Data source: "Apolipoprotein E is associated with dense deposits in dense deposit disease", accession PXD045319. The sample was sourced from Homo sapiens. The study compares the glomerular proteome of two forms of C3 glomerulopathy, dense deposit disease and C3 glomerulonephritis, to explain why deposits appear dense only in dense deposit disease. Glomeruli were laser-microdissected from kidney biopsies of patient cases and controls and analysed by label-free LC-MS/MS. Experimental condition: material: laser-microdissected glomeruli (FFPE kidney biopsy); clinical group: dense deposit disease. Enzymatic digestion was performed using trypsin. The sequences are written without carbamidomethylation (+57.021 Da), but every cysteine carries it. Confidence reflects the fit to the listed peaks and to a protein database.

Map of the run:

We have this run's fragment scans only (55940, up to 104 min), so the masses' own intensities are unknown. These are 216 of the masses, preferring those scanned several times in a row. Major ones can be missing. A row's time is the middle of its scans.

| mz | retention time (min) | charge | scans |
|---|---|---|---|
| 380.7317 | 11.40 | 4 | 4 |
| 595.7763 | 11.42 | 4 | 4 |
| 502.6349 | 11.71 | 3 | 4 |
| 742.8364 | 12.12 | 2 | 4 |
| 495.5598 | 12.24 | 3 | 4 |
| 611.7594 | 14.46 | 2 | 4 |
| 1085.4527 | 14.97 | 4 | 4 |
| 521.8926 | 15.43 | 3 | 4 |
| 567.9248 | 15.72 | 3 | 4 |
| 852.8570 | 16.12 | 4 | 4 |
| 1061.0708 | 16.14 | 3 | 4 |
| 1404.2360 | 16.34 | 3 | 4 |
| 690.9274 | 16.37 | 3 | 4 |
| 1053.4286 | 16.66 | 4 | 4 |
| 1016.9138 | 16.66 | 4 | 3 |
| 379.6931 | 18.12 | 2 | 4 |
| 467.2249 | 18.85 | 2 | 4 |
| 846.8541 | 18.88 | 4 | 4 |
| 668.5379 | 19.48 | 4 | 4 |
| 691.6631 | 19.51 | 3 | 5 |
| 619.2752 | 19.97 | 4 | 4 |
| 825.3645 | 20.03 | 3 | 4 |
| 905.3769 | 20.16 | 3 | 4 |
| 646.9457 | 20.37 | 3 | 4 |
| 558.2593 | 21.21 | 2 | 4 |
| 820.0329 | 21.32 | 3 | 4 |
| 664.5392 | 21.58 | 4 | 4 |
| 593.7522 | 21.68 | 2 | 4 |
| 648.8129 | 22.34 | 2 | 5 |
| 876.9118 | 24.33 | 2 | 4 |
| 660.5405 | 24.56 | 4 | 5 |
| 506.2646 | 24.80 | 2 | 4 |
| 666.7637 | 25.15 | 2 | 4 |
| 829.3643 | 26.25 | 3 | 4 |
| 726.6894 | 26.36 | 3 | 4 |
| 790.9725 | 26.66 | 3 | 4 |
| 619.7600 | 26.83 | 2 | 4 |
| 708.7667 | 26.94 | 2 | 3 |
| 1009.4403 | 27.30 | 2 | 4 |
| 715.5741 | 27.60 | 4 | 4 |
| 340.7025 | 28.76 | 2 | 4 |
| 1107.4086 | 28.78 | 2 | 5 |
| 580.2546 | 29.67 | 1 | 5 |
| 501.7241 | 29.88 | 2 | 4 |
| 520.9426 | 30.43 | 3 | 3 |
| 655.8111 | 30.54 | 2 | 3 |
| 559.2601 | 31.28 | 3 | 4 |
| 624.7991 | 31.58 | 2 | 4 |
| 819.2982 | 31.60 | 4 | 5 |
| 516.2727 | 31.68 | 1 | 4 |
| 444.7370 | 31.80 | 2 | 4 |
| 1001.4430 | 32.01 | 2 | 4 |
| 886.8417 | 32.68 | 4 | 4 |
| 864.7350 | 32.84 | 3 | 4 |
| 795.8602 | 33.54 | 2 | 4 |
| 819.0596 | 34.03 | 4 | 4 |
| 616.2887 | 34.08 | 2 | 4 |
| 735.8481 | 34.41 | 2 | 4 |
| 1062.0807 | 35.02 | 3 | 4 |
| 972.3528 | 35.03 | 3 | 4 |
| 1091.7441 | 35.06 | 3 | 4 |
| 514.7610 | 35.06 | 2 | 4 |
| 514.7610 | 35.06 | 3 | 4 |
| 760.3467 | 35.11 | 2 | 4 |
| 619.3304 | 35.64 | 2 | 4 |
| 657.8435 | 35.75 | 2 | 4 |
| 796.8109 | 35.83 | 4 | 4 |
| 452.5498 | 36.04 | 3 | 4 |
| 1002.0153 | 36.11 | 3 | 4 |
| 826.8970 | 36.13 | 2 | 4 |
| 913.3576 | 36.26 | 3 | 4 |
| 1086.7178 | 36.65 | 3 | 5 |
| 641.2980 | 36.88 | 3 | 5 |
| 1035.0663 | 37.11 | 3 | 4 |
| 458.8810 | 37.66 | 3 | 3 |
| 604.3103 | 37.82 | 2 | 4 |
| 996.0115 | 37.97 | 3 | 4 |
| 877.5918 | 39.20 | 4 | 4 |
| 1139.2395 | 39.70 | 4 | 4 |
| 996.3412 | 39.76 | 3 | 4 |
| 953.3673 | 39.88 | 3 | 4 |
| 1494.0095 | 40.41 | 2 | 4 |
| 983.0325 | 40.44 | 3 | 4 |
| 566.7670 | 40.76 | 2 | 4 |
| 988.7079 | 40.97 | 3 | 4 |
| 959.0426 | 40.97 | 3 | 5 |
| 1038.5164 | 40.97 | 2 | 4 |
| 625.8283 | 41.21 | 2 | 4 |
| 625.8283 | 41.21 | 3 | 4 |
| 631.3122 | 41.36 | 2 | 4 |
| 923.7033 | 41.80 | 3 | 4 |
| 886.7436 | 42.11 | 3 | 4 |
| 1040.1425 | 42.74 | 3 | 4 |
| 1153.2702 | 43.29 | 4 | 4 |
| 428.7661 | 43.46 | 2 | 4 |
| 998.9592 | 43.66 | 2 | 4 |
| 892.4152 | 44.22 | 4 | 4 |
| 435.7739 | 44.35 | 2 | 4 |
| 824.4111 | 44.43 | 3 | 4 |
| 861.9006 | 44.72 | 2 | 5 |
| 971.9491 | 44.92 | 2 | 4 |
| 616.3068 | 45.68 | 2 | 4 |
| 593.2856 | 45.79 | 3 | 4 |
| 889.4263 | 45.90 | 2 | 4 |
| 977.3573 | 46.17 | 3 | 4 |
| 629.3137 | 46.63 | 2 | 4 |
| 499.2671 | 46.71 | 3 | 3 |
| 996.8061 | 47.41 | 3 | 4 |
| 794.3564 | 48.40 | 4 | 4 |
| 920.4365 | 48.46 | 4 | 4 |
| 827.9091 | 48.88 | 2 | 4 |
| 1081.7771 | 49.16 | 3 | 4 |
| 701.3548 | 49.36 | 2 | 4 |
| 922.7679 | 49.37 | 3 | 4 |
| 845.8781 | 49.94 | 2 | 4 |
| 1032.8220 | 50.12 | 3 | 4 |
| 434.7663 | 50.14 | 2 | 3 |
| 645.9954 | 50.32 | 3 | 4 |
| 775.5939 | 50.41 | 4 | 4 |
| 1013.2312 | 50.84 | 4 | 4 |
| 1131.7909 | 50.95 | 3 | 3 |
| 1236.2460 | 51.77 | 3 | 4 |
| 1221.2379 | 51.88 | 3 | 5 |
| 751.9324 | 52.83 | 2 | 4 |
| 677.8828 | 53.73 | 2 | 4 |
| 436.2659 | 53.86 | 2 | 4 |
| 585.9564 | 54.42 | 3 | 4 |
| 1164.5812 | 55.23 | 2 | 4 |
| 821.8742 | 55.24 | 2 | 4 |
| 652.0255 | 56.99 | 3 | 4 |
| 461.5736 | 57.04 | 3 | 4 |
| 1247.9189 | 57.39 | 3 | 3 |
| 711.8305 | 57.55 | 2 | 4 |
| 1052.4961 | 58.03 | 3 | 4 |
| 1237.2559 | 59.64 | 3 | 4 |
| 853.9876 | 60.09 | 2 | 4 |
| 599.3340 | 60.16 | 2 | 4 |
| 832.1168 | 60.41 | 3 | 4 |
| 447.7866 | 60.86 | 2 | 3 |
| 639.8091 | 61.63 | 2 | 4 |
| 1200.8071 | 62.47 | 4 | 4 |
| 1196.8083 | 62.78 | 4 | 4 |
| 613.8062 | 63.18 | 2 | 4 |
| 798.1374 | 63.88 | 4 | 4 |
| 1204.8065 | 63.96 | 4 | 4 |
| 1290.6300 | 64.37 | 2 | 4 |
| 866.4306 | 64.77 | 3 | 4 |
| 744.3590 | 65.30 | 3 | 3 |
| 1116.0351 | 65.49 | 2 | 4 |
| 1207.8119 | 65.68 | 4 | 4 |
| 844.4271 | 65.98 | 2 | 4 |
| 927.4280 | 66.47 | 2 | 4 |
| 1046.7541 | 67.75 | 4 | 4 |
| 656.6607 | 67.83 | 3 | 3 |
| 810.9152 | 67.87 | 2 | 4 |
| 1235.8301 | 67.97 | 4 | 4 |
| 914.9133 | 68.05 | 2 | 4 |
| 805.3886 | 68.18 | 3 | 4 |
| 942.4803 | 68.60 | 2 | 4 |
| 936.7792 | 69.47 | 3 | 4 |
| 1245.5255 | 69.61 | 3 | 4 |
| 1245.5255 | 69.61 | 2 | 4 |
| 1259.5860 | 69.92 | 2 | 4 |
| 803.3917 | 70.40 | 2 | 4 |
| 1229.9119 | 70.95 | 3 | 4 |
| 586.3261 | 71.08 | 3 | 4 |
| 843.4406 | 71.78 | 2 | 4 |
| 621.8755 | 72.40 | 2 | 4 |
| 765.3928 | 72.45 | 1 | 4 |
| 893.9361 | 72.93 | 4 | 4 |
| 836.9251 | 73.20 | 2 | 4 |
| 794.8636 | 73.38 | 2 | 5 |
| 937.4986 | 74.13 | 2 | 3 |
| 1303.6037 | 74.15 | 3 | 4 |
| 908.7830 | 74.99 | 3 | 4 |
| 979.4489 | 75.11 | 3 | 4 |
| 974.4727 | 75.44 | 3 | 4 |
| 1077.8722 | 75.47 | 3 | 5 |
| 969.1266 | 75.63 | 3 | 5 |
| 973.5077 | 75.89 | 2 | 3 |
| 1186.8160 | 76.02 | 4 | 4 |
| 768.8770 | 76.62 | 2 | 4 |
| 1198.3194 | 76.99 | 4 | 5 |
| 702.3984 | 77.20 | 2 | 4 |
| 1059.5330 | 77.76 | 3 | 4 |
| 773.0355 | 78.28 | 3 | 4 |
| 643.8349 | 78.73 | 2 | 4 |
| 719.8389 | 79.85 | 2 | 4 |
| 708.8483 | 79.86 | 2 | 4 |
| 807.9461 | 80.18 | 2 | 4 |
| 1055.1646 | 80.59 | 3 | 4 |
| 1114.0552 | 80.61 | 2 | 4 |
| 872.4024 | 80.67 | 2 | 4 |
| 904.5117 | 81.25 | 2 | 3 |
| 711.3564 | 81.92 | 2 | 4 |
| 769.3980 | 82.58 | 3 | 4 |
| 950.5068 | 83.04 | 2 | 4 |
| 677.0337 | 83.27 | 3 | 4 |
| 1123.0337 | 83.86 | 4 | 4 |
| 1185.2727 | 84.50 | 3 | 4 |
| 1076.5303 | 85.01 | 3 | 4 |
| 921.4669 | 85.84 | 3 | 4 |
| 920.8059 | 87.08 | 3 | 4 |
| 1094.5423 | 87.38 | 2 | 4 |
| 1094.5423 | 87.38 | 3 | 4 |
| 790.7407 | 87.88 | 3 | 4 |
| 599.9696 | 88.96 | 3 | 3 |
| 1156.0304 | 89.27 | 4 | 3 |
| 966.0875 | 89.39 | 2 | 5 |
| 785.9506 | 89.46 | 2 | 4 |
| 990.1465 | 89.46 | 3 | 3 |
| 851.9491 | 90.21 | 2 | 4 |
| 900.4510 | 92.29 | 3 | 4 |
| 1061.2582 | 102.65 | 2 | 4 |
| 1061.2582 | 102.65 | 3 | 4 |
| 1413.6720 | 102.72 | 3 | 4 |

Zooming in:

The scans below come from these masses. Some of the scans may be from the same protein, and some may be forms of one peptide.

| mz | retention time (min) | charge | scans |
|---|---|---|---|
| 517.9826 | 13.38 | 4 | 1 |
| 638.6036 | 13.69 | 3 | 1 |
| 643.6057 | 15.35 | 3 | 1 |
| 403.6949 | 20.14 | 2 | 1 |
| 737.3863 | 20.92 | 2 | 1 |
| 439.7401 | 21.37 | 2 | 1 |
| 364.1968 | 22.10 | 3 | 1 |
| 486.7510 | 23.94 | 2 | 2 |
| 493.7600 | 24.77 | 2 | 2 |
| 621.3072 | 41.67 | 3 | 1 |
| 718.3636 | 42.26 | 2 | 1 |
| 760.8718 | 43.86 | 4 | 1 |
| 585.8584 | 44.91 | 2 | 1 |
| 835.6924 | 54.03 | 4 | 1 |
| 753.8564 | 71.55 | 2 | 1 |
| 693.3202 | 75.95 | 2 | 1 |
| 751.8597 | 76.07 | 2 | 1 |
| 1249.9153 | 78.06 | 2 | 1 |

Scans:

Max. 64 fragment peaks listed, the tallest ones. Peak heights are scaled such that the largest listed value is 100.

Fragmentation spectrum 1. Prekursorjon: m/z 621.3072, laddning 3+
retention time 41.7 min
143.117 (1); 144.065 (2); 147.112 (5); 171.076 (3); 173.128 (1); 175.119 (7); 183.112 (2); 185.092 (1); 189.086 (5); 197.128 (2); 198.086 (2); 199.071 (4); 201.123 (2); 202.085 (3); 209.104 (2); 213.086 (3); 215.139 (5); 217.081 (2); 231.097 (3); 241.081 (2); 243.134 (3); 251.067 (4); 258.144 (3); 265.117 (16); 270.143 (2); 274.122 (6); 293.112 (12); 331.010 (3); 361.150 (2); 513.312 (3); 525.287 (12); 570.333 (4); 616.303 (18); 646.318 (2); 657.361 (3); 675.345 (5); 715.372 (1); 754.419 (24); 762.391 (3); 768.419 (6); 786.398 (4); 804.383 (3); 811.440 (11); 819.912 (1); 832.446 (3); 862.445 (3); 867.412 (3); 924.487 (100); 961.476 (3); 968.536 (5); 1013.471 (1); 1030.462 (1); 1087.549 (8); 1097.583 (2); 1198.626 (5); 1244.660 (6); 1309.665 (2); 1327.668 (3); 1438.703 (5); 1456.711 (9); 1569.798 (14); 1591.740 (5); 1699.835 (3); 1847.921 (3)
Proposed sequence: YEIEETETVTK(me)SYQK (0.80)
Fragment assignments: 147.112 [y1], 258.144 [y2-NH3], 265.117 [a2], 293.112 [b2], 768.419 [y6], 968.536 [y8], 1097.583 [y9], 1198.626 [y10], 1309.665 [y11-H2O], 1327.668 [y11], 1438.703 [y12-H2O], 1456.711 [y12], 1569.798 [y13]

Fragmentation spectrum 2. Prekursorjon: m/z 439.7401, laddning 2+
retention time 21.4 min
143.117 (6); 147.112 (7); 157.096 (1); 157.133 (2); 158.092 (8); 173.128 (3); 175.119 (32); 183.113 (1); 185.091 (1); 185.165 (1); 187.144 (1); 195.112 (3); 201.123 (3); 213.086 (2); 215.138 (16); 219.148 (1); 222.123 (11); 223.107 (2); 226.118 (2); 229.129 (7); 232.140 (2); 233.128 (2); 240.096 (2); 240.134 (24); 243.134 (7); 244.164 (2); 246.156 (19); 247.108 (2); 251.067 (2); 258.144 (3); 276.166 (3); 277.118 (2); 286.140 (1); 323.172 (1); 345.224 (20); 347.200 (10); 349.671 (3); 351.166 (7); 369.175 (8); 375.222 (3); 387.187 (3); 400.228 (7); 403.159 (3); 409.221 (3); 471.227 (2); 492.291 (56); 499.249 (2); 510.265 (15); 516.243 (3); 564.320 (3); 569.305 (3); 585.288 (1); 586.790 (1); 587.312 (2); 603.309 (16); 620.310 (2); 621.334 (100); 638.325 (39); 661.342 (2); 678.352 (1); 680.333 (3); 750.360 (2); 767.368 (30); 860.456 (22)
Proposed sequence: EKEFVAR (0.99)
Fragment assignments: 158.092 [y1-NH3], 175.119 [y1], 229.129 [y2-NH3], 240.134 [b2-H2O], 246.156 [y2], 258.144 [b2], 277.118 [internal EF], 345.224 [y3], 369.175 [b3-H2O], 375.222 [y6++], 387.187 [b3], 492.291 [y4], 516.243 [b4-H2O], 621.334 [y5]

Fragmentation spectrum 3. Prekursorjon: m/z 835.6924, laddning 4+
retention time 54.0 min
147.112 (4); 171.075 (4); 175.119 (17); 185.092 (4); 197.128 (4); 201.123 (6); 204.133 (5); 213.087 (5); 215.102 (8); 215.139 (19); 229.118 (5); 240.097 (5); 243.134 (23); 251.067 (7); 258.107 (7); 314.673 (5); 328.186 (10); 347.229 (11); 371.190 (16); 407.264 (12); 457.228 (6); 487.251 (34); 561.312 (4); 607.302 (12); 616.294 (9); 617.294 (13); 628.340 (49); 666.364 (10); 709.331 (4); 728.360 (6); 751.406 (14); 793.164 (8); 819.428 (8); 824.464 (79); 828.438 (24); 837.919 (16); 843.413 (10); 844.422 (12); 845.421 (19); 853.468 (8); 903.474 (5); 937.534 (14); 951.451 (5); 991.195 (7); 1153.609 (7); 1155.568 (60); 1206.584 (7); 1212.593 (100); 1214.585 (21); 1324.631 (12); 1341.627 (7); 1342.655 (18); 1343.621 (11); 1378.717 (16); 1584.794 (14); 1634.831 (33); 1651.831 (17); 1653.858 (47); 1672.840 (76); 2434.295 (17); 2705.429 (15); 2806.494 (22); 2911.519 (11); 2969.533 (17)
Proposed sequence: LEQYTSAIEGTKSAKPTK(fo)PAASDLPVPAEGVR (0.30) / LEQYTSAIEGTK(fo)SAKPTKPAASDLPVPAEGVR (0.05)
Fragment assignments (first sequence): 175.119 [y1], 215.139 [a2], 240.097 [internal AEG-H2O], 243.134 [b2], 258.107 [internal AEG], 314.673 [y6++], 371.190 [b3], 407.264 [internal LPVP], 561.312 [y11-H2O++], 617.294 [b5-H2O], 628.340 [y6], 824.464 [y8], 844.422 [b16-NH3++], 903.474 [b17++], 937.534 [y9], 1378.717 [y14], 2434.295 [y24], 2705.429 [y27], 2806.494 [y28], 2969.533 [y29]

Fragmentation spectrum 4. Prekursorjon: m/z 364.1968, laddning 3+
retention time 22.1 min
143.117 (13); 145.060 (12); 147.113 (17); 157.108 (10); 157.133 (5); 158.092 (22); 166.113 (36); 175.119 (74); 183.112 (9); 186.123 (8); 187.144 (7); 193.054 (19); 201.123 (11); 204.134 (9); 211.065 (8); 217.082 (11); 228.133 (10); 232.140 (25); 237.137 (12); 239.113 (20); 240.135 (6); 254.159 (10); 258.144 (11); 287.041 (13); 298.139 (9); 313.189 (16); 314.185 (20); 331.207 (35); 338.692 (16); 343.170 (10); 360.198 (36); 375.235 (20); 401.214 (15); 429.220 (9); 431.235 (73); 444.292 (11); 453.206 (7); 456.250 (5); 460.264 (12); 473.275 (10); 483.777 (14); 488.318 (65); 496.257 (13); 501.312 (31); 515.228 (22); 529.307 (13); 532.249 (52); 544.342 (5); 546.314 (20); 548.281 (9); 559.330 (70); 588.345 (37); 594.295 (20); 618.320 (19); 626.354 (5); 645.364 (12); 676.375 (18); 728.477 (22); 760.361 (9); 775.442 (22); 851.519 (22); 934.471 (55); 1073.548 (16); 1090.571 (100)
Proposed sequence: RPYDLDRR (0.99)
Fragment assignments: 157.108 [y1-H2O], 158.092 [y1-NH3], 166.113 [y2++], 175.119 [y1], 237.137 [b2-NH3], 254.159 [b2], 429.220 [y3-NH3], 515.228 [b4-NH3], 532.249 [b4], 559.330 [y4], 760.361 [b6], 934.471 [y7], 1090.571 [parent]

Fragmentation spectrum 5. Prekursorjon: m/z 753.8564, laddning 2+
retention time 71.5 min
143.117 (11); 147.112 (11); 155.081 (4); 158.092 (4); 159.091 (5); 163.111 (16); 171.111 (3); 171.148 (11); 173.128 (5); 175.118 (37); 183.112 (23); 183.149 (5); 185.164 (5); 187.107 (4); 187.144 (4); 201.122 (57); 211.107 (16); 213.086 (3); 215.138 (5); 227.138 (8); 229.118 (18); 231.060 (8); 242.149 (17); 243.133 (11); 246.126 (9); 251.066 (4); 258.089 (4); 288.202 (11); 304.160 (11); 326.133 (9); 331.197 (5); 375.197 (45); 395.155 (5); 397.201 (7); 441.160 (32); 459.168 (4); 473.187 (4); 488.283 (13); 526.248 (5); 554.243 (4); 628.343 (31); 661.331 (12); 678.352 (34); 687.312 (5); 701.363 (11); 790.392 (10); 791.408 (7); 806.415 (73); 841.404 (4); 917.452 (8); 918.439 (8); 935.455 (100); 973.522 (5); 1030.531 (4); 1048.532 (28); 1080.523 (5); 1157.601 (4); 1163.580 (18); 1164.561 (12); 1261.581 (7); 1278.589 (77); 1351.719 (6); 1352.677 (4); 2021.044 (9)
Proposed sequence: EVDDLEQW(kyn)IAER (0.90)
Fragment assignments: 158.092 [y1-NH3], 159.091 [imm W], 175.118 [y1], 201.122 [a2], 211.107 [b2-H2O], 215.138 [internal LE-CO], 229.118 [b2], 231.060 [internal DD], 243.133 [internal LE], 304.160 [y2], 326.133 [b3-H2O], 375.197 [y3], 441.160 [b4-H2O], 459.168 [b4], 473.187 [internal DDLE], 488.283 [y4], 554.243 [b5-H2O], 661.331 [y5-NH3], 678.352 [y5], 806.415 [y6], 917.452 [y7-H2O], 918.439 [y7-NH3], 935.455 [y7], 1030.531 [y8-H2O], 1048.532 [y8], 1163.580 [y9], 1261.581 [y10-NH3], 1278.589 [y10]

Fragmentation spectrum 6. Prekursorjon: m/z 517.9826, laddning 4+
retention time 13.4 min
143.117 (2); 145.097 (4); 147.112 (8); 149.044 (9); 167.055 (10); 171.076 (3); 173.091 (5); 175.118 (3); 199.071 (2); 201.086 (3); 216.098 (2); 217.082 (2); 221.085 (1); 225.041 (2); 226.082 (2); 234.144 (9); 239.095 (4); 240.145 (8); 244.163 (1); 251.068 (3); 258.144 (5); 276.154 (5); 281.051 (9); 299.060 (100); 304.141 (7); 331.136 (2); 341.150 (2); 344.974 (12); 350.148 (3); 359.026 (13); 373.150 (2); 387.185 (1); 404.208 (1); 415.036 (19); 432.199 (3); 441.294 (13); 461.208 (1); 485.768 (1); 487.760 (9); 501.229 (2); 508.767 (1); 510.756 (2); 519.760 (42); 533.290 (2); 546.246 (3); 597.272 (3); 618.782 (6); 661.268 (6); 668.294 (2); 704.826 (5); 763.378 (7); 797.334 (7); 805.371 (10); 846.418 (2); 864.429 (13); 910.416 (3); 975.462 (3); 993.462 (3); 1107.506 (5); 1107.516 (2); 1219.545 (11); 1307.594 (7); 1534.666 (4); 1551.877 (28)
Proposed sequence: RM(ox)QNDTAENETTEKEEK (0.99)
Fragment assignments: 147.112 [y1], 240.145 [b2-CH4SO], 258.144 [y2-H2O], 276.154 [y2], 304.141 [b2], 331.136 [b5++], 373.150 [b6-NH3++], 387.185 [y3-H2O], 404.208 [a3], 432.199 [b3], 533.290 [y4], 546.246 [b4], 597.272 [b5-CH4SO], 618.782 [y10++], 661.268 [b5], 704.826 [y12++], 763.378 [y6], 846.418 [y7-H2O], 864.429 [y7], 975.462 [y8-H2O], 993.462 [y8], 1107.516 [y9], 1219.545 [y10-NH3], 1307.594 [y11]

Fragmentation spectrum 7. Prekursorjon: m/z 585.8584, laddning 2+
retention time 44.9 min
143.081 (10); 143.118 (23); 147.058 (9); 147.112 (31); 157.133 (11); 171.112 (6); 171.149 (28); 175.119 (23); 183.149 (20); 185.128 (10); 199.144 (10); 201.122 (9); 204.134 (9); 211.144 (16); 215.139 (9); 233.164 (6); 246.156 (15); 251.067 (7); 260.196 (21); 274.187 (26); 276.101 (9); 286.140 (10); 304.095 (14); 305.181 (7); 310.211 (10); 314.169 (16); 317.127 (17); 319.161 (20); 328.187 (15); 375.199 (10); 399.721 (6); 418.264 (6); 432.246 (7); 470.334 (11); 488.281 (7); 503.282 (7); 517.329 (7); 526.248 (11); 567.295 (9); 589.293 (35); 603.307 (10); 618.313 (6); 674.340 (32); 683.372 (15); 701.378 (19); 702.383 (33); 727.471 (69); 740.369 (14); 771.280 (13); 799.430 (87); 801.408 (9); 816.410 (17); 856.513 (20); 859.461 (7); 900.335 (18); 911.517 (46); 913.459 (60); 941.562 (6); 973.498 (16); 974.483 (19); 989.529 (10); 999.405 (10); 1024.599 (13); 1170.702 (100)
Proposed sequence: SK(me)EQLTPLIK (0.35)
Fragment assignments: 147.112 [y1], 260.196 [y2], 399.721 [b7++], 470.334 [y4], 683.372 [b6-H2O], 701.378 [b6], 911.517 [b8], 941.562 [y8], 1024.599 [b9], 1170.702 [parent]

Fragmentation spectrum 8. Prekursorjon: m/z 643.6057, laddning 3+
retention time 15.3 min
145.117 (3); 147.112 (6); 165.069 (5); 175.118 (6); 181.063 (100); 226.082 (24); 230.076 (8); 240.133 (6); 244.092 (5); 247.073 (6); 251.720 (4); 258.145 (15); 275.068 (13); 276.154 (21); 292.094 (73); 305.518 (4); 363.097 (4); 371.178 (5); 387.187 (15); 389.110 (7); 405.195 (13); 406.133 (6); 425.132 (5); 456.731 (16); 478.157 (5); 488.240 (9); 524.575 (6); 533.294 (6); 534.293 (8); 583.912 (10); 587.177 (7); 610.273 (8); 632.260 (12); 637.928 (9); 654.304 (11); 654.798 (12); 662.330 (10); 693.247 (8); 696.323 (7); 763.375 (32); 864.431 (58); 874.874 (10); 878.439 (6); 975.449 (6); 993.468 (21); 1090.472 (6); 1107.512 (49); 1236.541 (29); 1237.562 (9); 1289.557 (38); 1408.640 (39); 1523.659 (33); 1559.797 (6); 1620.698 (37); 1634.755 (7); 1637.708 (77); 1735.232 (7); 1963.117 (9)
Relative to scan 6, this peptide measures about 140.11 Da lighter. Shared peaks include scan 6's y1, y2, y4, y6, y7, y8 and y9. Moved by the same mass: that scan's b3 to 292.094 (b2 here), b4 to 406.133 (b3 here).
Proposed sequence: M(diox)QNDTAENETTEKEEK (0.90)
Fragment assignments: 147.112 [y1], 226.082 [internal EN-H2O], 230.076 [internal ND], 244.092 [internal EN], 258.145 [y2-H2O], 275.068 [b2-NH3], 276.154 [y2], 292.094 [b2], 387.187 [y3-H2O], 389.110 [b3-NH3], 405.195 [y3], 406.133 [b3], 488.240 [y8-H2O++], 533.294 [y4], 610.273 [y10-NH3++], 637.928 [parent-NH3+++], 654.304 [y11++], 662.330 [y5], 693.247 [b6], 763.375 [y6], 864.431 [y7], 874.874 [y15-NH3++], 975.449 [y8-H2O], 993.468 [y8], 1090.472 [y9-NH3], 1107.512 [y9], 1236.541 [y10], 1408.640 [y12], 1523.659 [y13], 1620.698 [y14-NH3], 1637.708 [y14]

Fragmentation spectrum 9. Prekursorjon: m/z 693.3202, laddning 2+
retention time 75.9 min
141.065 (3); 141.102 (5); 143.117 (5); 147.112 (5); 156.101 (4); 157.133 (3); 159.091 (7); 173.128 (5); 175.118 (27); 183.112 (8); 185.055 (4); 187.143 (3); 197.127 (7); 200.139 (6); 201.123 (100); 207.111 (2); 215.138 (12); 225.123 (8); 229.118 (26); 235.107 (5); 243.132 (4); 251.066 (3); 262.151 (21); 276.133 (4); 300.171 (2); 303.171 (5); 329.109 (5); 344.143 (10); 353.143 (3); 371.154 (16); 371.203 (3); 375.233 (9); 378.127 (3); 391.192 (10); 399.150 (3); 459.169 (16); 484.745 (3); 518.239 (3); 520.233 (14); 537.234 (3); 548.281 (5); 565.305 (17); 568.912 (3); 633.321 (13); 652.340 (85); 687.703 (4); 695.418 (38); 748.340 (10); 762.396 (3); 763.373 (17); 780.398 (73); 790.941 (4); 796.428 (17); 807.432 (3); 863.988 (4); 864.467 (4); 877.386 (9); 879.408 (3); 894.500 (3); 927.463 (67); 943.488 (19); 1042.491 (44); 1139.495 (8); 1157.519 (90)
Proposed sequence: DLDDFQSW(kyn)LSR (0.90)
Fragment assignments: 159.091 [imm W], 175.118 [y1], 201.123 [a2], 229.118 [b2], 262.151 [y2], 276.133 [internal FQ], 344.143 [b3], 375.233 [y3], 378.127 [internal DDF], 459.169 [b4], 548.281 [y4-NH3], 565.305 [y4], 652.340 [y5], 762.396 [y6-H2O], 763.373 [y6-NH3], 780.398 [y6], 927.463 [y7], 1042.491 [y8], 1139.495 [y9-H2O], 1157.519 [y9]

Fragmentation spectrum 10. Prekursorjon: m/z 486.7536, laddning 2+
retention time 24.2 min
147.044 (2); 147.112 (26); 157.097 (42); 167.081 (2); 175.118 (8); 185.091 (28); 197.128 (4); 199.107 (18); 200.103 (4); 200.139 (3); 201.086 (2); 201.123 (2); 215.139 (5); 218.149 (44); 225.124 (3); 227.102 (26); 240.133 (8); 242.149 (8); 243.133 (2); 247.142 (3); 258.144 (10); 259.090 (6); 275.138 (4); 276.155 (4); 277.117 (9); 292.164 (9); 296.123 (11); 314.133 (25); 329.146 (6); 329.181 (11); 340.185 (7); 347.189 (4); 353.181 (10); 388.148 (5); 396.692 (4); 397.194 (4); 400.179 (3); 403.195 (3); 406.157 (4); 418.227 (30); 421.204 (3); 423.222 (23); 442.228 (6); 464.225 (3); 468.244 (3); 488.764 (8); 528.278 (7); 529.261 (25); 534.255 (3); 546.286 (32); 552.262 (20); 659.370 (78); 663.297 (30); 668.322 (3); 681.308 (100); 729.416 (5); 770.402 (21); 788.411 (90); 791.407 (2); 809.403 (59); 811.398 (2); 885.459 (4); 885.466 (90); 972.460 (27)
Proposed sequence: SPELQAEAK (0.99)
Fragment assignments: 147.112 [y1], 157.097 [a2], 167.081 [b2-H2O], 185.091 [b2], 199.107 [internal PE-CO], 200.103 [internal QA], 200.139 [y2-H2O], 201.086 [internal AE], 201.123 [y2-NH3], 215.139 [internal EL-CO], 218.149 [y2], 225.124 [internal EL-H2O], 227.102 [internal PE], 242.149 [internal LQ], 243.133 [internal EL], 296.123 [b3-H2O], 314.133 [b3], 329.146 [internal QAE], 329.181 [y3-H2O], 340.185 [internal PEL], 347.189 [y3], 400.179 [internal QAEA], 418.227 [y4], 442.228 [internal ELQA], 468.244 [internal PELQ], 528.278 [y5-H2O], 529.261 [y5-NH3], 546.286 [y5], 659.370 [y6], 668.322 [internal PELQAE], 770.402 [y7-H2O], 788.411 [y7], 885.466 [y8]
Likely co-fragmented peptide: YKEEFEK/2 at m/z 486.74, with 276.155 [y2], 292.164 [b2], 421.204 [b3], 423.222 [y3], 552.262 [y4], 681.308 [y5], 809.403 [y6]

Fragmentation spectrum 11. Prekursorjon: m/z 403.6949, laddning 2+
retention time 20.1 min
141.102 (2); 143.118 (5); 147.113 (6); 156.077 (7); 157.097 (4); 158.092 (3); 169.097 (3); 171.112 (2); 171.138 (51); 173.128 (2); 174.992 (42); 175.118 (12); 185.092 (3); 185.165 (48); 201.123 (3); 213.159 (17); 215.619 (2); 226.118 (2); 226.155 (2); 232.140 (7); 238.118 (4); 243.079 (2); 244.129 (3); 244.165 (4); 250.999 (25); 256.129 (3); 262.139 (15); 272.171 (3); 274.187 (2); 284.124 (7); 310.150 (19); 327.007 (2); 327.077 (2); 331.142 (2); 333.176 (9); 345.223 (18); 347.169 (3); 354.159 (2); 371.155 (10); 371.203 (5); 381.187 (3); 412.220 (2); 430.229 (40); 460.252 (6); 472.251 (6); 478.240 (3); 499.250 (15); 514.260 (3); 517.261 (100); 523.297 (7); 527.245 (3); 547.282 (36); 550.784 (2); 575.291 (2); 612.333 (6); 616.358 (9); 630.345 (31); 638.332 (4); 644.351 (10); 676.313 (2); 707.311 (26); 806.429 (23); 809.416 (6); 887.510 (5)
Proposed sequence: VCSDIGR (0.99)
Fragment assignments: 158.092 [y1-NH3], 175.118 [y1], 232.140 [y2], 345.223 [y3], 354.159 [y6++], 460.252 [y4], 547.282 [y5], 707.311 [y6]

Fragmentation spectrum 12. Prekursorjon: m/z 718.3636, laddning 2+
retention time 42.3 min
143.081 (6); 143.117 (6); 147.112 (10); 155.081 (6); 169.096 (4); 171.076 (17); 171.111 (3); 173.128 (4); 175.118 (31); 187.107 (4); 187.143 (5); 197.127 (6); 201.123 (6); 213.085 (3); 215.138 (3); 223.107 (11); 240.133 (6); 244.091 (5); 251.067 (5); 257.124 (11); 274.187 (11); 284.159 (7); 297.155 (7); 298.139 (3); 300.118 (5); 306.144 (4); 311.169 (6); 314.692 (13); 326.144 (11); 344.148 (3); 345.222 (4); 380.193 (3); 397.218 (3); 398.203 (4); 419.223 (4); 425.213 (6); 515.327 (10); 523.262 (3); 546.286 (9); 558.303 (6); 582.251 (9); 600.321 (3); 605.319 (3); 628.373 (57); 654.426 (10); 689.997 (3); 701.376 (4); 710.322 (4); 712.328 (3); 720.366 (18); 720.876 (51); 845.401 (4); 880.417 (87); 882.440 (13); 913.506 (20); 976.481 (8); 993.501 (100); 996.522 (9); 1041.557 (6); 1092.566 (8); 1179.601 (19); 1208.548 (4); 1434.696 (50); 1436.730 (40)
Proposed sequence: AGQSVIGLQM(diox)GTNK (0.90)
Fragment assignments: 147.112 [y1], 257.124 [b3], 326.144 [b4-H2O], 419.223 [y4], 425.213 [b5-H2O], 582.251 [y5], 880.417 [y8], 976.481 [y9-NH3], 993.501 [y9], 1092.566 [y10], 1179.601 [y11]

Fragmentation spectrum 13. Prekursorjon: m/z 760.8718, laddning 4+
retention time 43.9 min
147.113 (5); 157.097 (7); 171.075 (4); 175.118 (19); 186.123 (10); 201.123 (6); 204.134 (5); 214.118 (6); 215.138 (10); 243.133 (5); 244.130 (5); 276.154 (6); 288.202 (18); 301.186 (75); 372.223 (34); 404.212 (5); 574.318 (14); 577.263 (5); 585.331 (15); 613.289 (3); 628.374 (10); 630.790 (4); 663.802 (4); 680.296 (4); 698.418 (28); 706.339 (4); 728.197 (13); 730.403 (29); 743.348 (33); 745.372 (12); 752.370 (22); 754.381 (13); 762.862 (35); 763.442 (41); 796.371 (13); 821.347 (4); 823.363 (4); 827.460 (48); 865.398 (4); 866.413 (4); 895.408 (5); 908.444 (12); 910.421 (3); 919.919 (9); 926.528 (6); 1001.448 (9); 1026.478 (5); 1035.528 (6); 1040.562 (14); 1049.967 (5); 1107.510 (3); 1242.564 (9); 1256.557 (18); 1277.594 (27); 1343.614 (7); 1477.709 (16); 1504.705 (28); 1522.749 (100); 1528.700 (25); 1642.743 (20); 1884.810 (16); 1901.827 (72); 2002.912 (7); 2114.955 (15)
Proposed sequence: KN(deam)HKEEM(ox)SQLTGQNSGDVNVEINVAPGK (0.85) / KNHKEEM(ox)SQ(deam)LTGQNSGDVNVEINVAPGK (0.05)
Fragment assignments (first sequence): 147.113 [y1], 186.123 [y2-H2O], 204.134 [y2], 214.118 [internal VN], 215.138 [internal LT], 243.133 [internal EI], 244.130 [b2], 301.186 [y3], 372.223 [y4], 577.263 [b15+++], 585.331 [y6], 663.802 [b11-NH3++], 698.418 [y7], 827.460 [y8], 865.398 [b15++], 926.528 [y9], 1040.562 [y10], 1107.510 [b20++], 1242.564 [b10], 1343.614 [b11], 1528.700 [b13], 1642.743 [b14], 1884.810 [b17-NH3], 1901.827 [b17], 2114.955 [b19]

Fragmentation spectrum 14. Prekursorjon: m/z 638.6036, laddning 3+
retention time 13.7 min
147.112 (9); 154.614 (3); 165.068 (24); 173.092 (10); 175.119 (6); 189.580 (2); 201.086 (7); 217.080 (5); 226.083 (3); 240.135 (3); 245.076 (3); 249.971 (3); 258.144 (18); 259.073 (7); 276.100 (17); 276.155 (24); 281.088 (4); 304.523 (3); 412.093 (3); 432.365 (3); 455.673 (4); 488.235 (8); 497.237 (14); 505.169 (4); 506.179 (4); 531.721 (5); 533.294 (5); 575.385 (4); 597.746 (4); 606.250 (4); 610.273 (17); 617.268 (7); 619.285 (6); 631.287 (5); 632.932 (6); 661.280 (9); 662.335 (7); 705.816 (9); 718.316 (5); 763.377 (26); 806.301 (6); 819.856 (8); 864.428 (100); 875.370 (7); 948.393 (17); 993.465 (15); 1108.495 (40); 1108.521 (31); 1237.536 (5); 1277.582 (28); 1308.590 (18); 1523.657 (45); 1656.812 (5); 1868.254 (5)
Against scan 6, this peptide measures about 155.11 Da lighter. Shared peaks include that scan's y1, y2, y4, y6, y7 and y8.
Proposed sequence: M(ox)QNDTAEN(deam)ETTEKEEK (0.99)
Fragment assignments: 147.112 [y1], 173.092 [internal TA], 201.086 [internal AE], 217.080 [internal DT], 245.076 [internal EN(deam)], 258.144 [y2-H2O], 259.073 [b2-NH3], 276.100 [b2], 276.155 [y2], 488.235 [y8-H2O++], 497.237 [y8++], 505.169 [b4], 533.294 [y4], 610.273 [y10-H2O++], 617.268 [parent-CH4SO+++], 619.285 [y10++], 632.932 [parent-NH3+++], 662.335 [y5], 763.377 [y6], 806.301 [b7], 819.856 [y14++], 864.428 [y7], 875.370 [y15-NH3++], 993.465 [y8], 1108.495 [y9], 1237.536 [y10], 1308.590 [y11]

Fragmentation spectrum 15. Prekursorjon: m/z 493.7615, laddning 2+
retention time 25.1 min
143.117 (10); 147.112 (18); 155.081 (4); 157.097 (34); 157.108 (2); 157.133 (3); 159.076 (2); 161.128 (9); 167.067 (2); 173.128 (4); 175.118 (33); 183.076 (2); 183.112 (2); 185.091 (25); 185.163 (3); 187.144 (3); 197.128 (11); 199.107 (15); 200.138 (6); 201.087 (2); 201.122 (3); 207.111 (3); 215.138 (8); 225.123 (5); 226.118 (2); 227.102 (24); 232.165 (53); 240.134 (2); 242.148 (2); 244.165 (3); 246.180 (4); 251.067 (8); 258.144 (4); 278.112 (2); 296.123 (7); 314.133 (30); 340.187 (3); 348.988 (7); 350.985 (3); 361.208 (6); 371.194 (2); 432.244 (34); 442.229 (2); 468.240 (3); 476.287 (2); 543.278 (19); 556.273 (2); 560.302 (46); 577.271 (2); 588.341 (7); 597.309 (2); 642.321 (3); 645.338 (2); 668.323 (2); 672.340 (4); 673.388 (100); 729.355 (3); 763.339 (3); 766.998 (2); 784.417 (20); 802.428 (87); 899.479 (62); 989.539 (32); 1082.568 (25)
Against scan 10, this peptide measures about 14.02 Da heavier. Shared peaks include that scan's b2 and b3. Shifted by that mass: that scan's y1 to 161.128, y2 to 232.165, y3 to 361.208, y4 to 432.244, y5 to 560.302.
Proposed sequence: SPELQAEAK(me) (0.85)
Fragment assignments: 143.117 [y1-H2O], 157.097 [a2], 161.128 [y1], 183.076 [internal AE-H2O], 185.091 [b2], 199.107 [internal PE-CO], 201.087 [internal AE], 215.138 [y2-NH3], 227.102 [internal PE], 232.165 [y2], 242.148 [internal LQ], 296.123 [b3-H2O], 314.133 [b3], 340.187 [internal PEL], 361.208 [y3], 371.194 [internal ELQ], 432.244 [y4], 442.229 [internal ELQA], 543.278 [y5-NH3], 560.302 [y5], 668.323 [internal PELQAE], 673.388 [y6], 784.417 [y7-H2O], 802.428 [y7], 899.479 [y8]

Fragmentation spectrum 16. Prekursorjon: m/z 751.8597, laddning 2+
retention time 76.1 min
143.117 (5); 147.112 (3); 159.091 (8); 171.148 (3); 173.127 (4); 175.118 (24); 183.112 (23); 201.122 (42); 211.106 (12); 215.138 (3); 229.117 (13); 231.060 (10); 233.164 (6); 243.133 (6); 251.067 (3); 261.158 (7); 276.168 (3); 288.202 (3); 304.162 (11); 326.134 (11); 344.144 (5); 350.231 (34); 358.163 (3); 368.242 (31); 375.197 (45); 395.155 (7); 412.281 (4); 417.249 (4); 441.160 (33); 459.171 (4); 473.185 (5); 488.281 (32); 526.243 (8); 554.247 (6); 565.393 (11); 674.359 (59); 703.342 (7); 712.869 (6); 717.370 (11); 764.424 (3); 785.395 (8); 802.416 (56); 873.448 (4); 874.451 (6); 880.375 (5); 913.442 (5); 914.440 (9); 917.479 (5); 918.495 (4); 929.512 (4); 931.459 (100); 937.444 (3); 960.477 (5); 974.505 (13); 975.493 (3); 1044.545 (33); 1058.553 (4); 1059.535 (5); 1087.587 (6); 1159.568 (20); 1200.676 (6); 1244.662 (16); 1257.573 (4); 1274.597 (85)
Against scan 5, the neutral mass is about 3.99 Da lighter. The peaks in common include that scan's b2, b4, y1, y2, y3 and y4. Moved by the same mass: that scan's y5 to 674.359, y6 to 802.416, y7 to 931.459, y8 to 1044.545, y9 to 1159.568.
Proposed sequence: EVDDLEQWIAER (0.99)
Fragment assignments: 159.091 [imm W], 175.118 [y1], 201.122 [a2], 211.106 [b2-H2O], 215.138 [internal LE-CO], 229.117 [b2], 231.060 [internal DD], 243.133 [internal LE], 304.162 [y2], 326.134 [b3-H2O], 344.144 [b3], 375.197 [y3], 441.160 [b4-H2O], 459.171 [b4], 473.185 [internal DDLE], 488.281 [y4], 554.247 [b5-H2O], 674.359 [y5], 785.395 [y6-NH3], 802.416 [y6], 913.442 [y7-H2O], 914.440 [y7-NH3], 931.459 [y7], 1044.545 [y8], 1159.568 [y9], 1257.573 [y10-NH3], 1274.597 [y10]

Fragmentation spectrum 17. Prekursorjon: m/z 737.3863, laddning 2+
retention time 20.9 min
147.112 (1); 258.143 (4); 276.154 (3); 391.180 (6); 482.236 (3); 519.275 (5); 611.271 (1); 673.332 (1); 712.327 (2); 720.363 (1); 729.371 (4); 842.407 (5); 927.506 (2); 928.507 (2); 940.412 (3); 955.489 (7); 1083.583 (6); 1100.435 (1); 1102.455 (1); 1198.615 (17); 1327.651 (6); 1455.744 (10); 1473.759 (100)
Proposed sequence: RGSIGENQIKDEK (0.90)
Fragment assignments: 147.112 [y1], 258.143 [y2-H2O], 276.154 [y2], 391.180 [y3], 519.275 [y4], 842.407 [b8], 955.489 [b9], 1083.583 [b10], 1198.615 [b11], 1327.651 [b12], 1473.759 [parent]

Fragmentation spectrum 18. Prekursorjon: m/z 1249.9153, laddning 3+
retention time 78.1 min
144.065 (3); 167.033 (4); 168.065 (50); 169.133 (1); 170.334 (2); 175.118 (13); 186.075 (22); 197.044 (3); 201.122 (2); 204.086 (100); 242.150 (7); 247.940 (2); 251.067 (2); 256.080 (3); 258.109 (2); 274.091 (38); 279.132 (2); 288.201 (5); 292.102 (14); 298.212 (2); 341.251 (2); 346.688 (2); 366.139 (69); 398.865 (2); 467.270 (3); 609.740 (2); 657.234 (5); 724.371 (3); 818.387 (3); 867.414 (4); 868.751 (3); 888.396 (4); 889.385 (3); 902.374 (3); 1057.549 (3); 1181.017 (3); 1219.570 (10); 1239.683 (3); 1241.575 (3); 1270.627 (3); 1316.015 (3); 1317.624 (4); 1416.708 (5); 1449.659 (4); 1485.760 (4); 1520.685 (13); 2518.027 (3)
Proposed sequence: not identified

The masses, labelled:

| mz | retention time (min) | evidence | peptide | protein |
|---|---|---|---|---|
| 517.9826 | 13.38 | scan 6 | RM(ox)QNDTAENETTEKEEK | CALD1 |
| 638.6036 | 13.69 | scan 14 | M(ox)QNDTAEN(deam)ETTEKEEK | CALD1 |
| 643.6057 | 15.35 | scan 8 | M(diox)QNDTAENETTEKEEK | CALD1 |
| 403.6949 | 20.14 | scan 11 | VCSDIGR | GGT5 |
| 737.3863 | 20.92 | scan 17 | RGSIGENQIKDEK | a variant or close relative of CALD1 |
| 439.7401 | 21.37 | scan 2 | EKEFVAR | STX7 |
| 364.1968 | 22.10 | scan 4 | RPYDLDRR | SAFB (or a close relative) |
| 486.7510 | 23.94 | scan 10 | SPELQAEAK | APOA2 |
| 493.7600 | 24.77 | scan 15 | SPELQAEAK(me) | APOA2 |
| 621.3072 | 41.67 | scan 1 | YEIEETETVTK(me)SYQK (uncertain) | CALD1, if the peptide is right |
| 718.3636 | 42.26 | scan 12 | AGQSVIGLQM(diox)GTNK | CNN3 |
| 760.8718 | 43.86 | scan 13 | KN(deam)HKEEM(ox)SQLTGQNSGDVNVEINVAPGK (site uncertain) | KRT9 (or a close relative), a contaminant |
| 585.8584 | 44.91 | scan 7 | SK(me)EQLTPLIK (only a guess) | APOA2, if the peptide is right |
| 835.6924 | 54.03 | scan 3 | LEQYTSAIEGTKSAKPTK(fo)PAASDLPVPAEGVR (only a guess) | CALD1, if the peptide is right |
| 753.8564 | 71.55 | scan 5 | EVDDLEQW(kyn)IAER | SPTBN1 |
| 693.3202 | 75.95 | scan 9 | DLDDFQSW(kyn)LSR | SPTBN1 |
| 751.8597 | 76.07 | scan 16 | EVDDLEQWIAER | SPTBN1 |
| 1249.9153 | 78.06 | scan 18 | unlabelled | - |

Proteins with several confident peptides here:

- Scans 5, 9 and 16: 2 peptides of Spectrin beta chain, non-erythrocytic 1 (SPTBN1, Q01082). These scans cover residues 1070-1080 and 1706-1717 of its 2364 residues.
- Scans 6, 8, 14 and 17: 3 peptides of Caldesmon (CALD1, Q05682) or of its close relatives. Scans 1 and 3 may belong here too.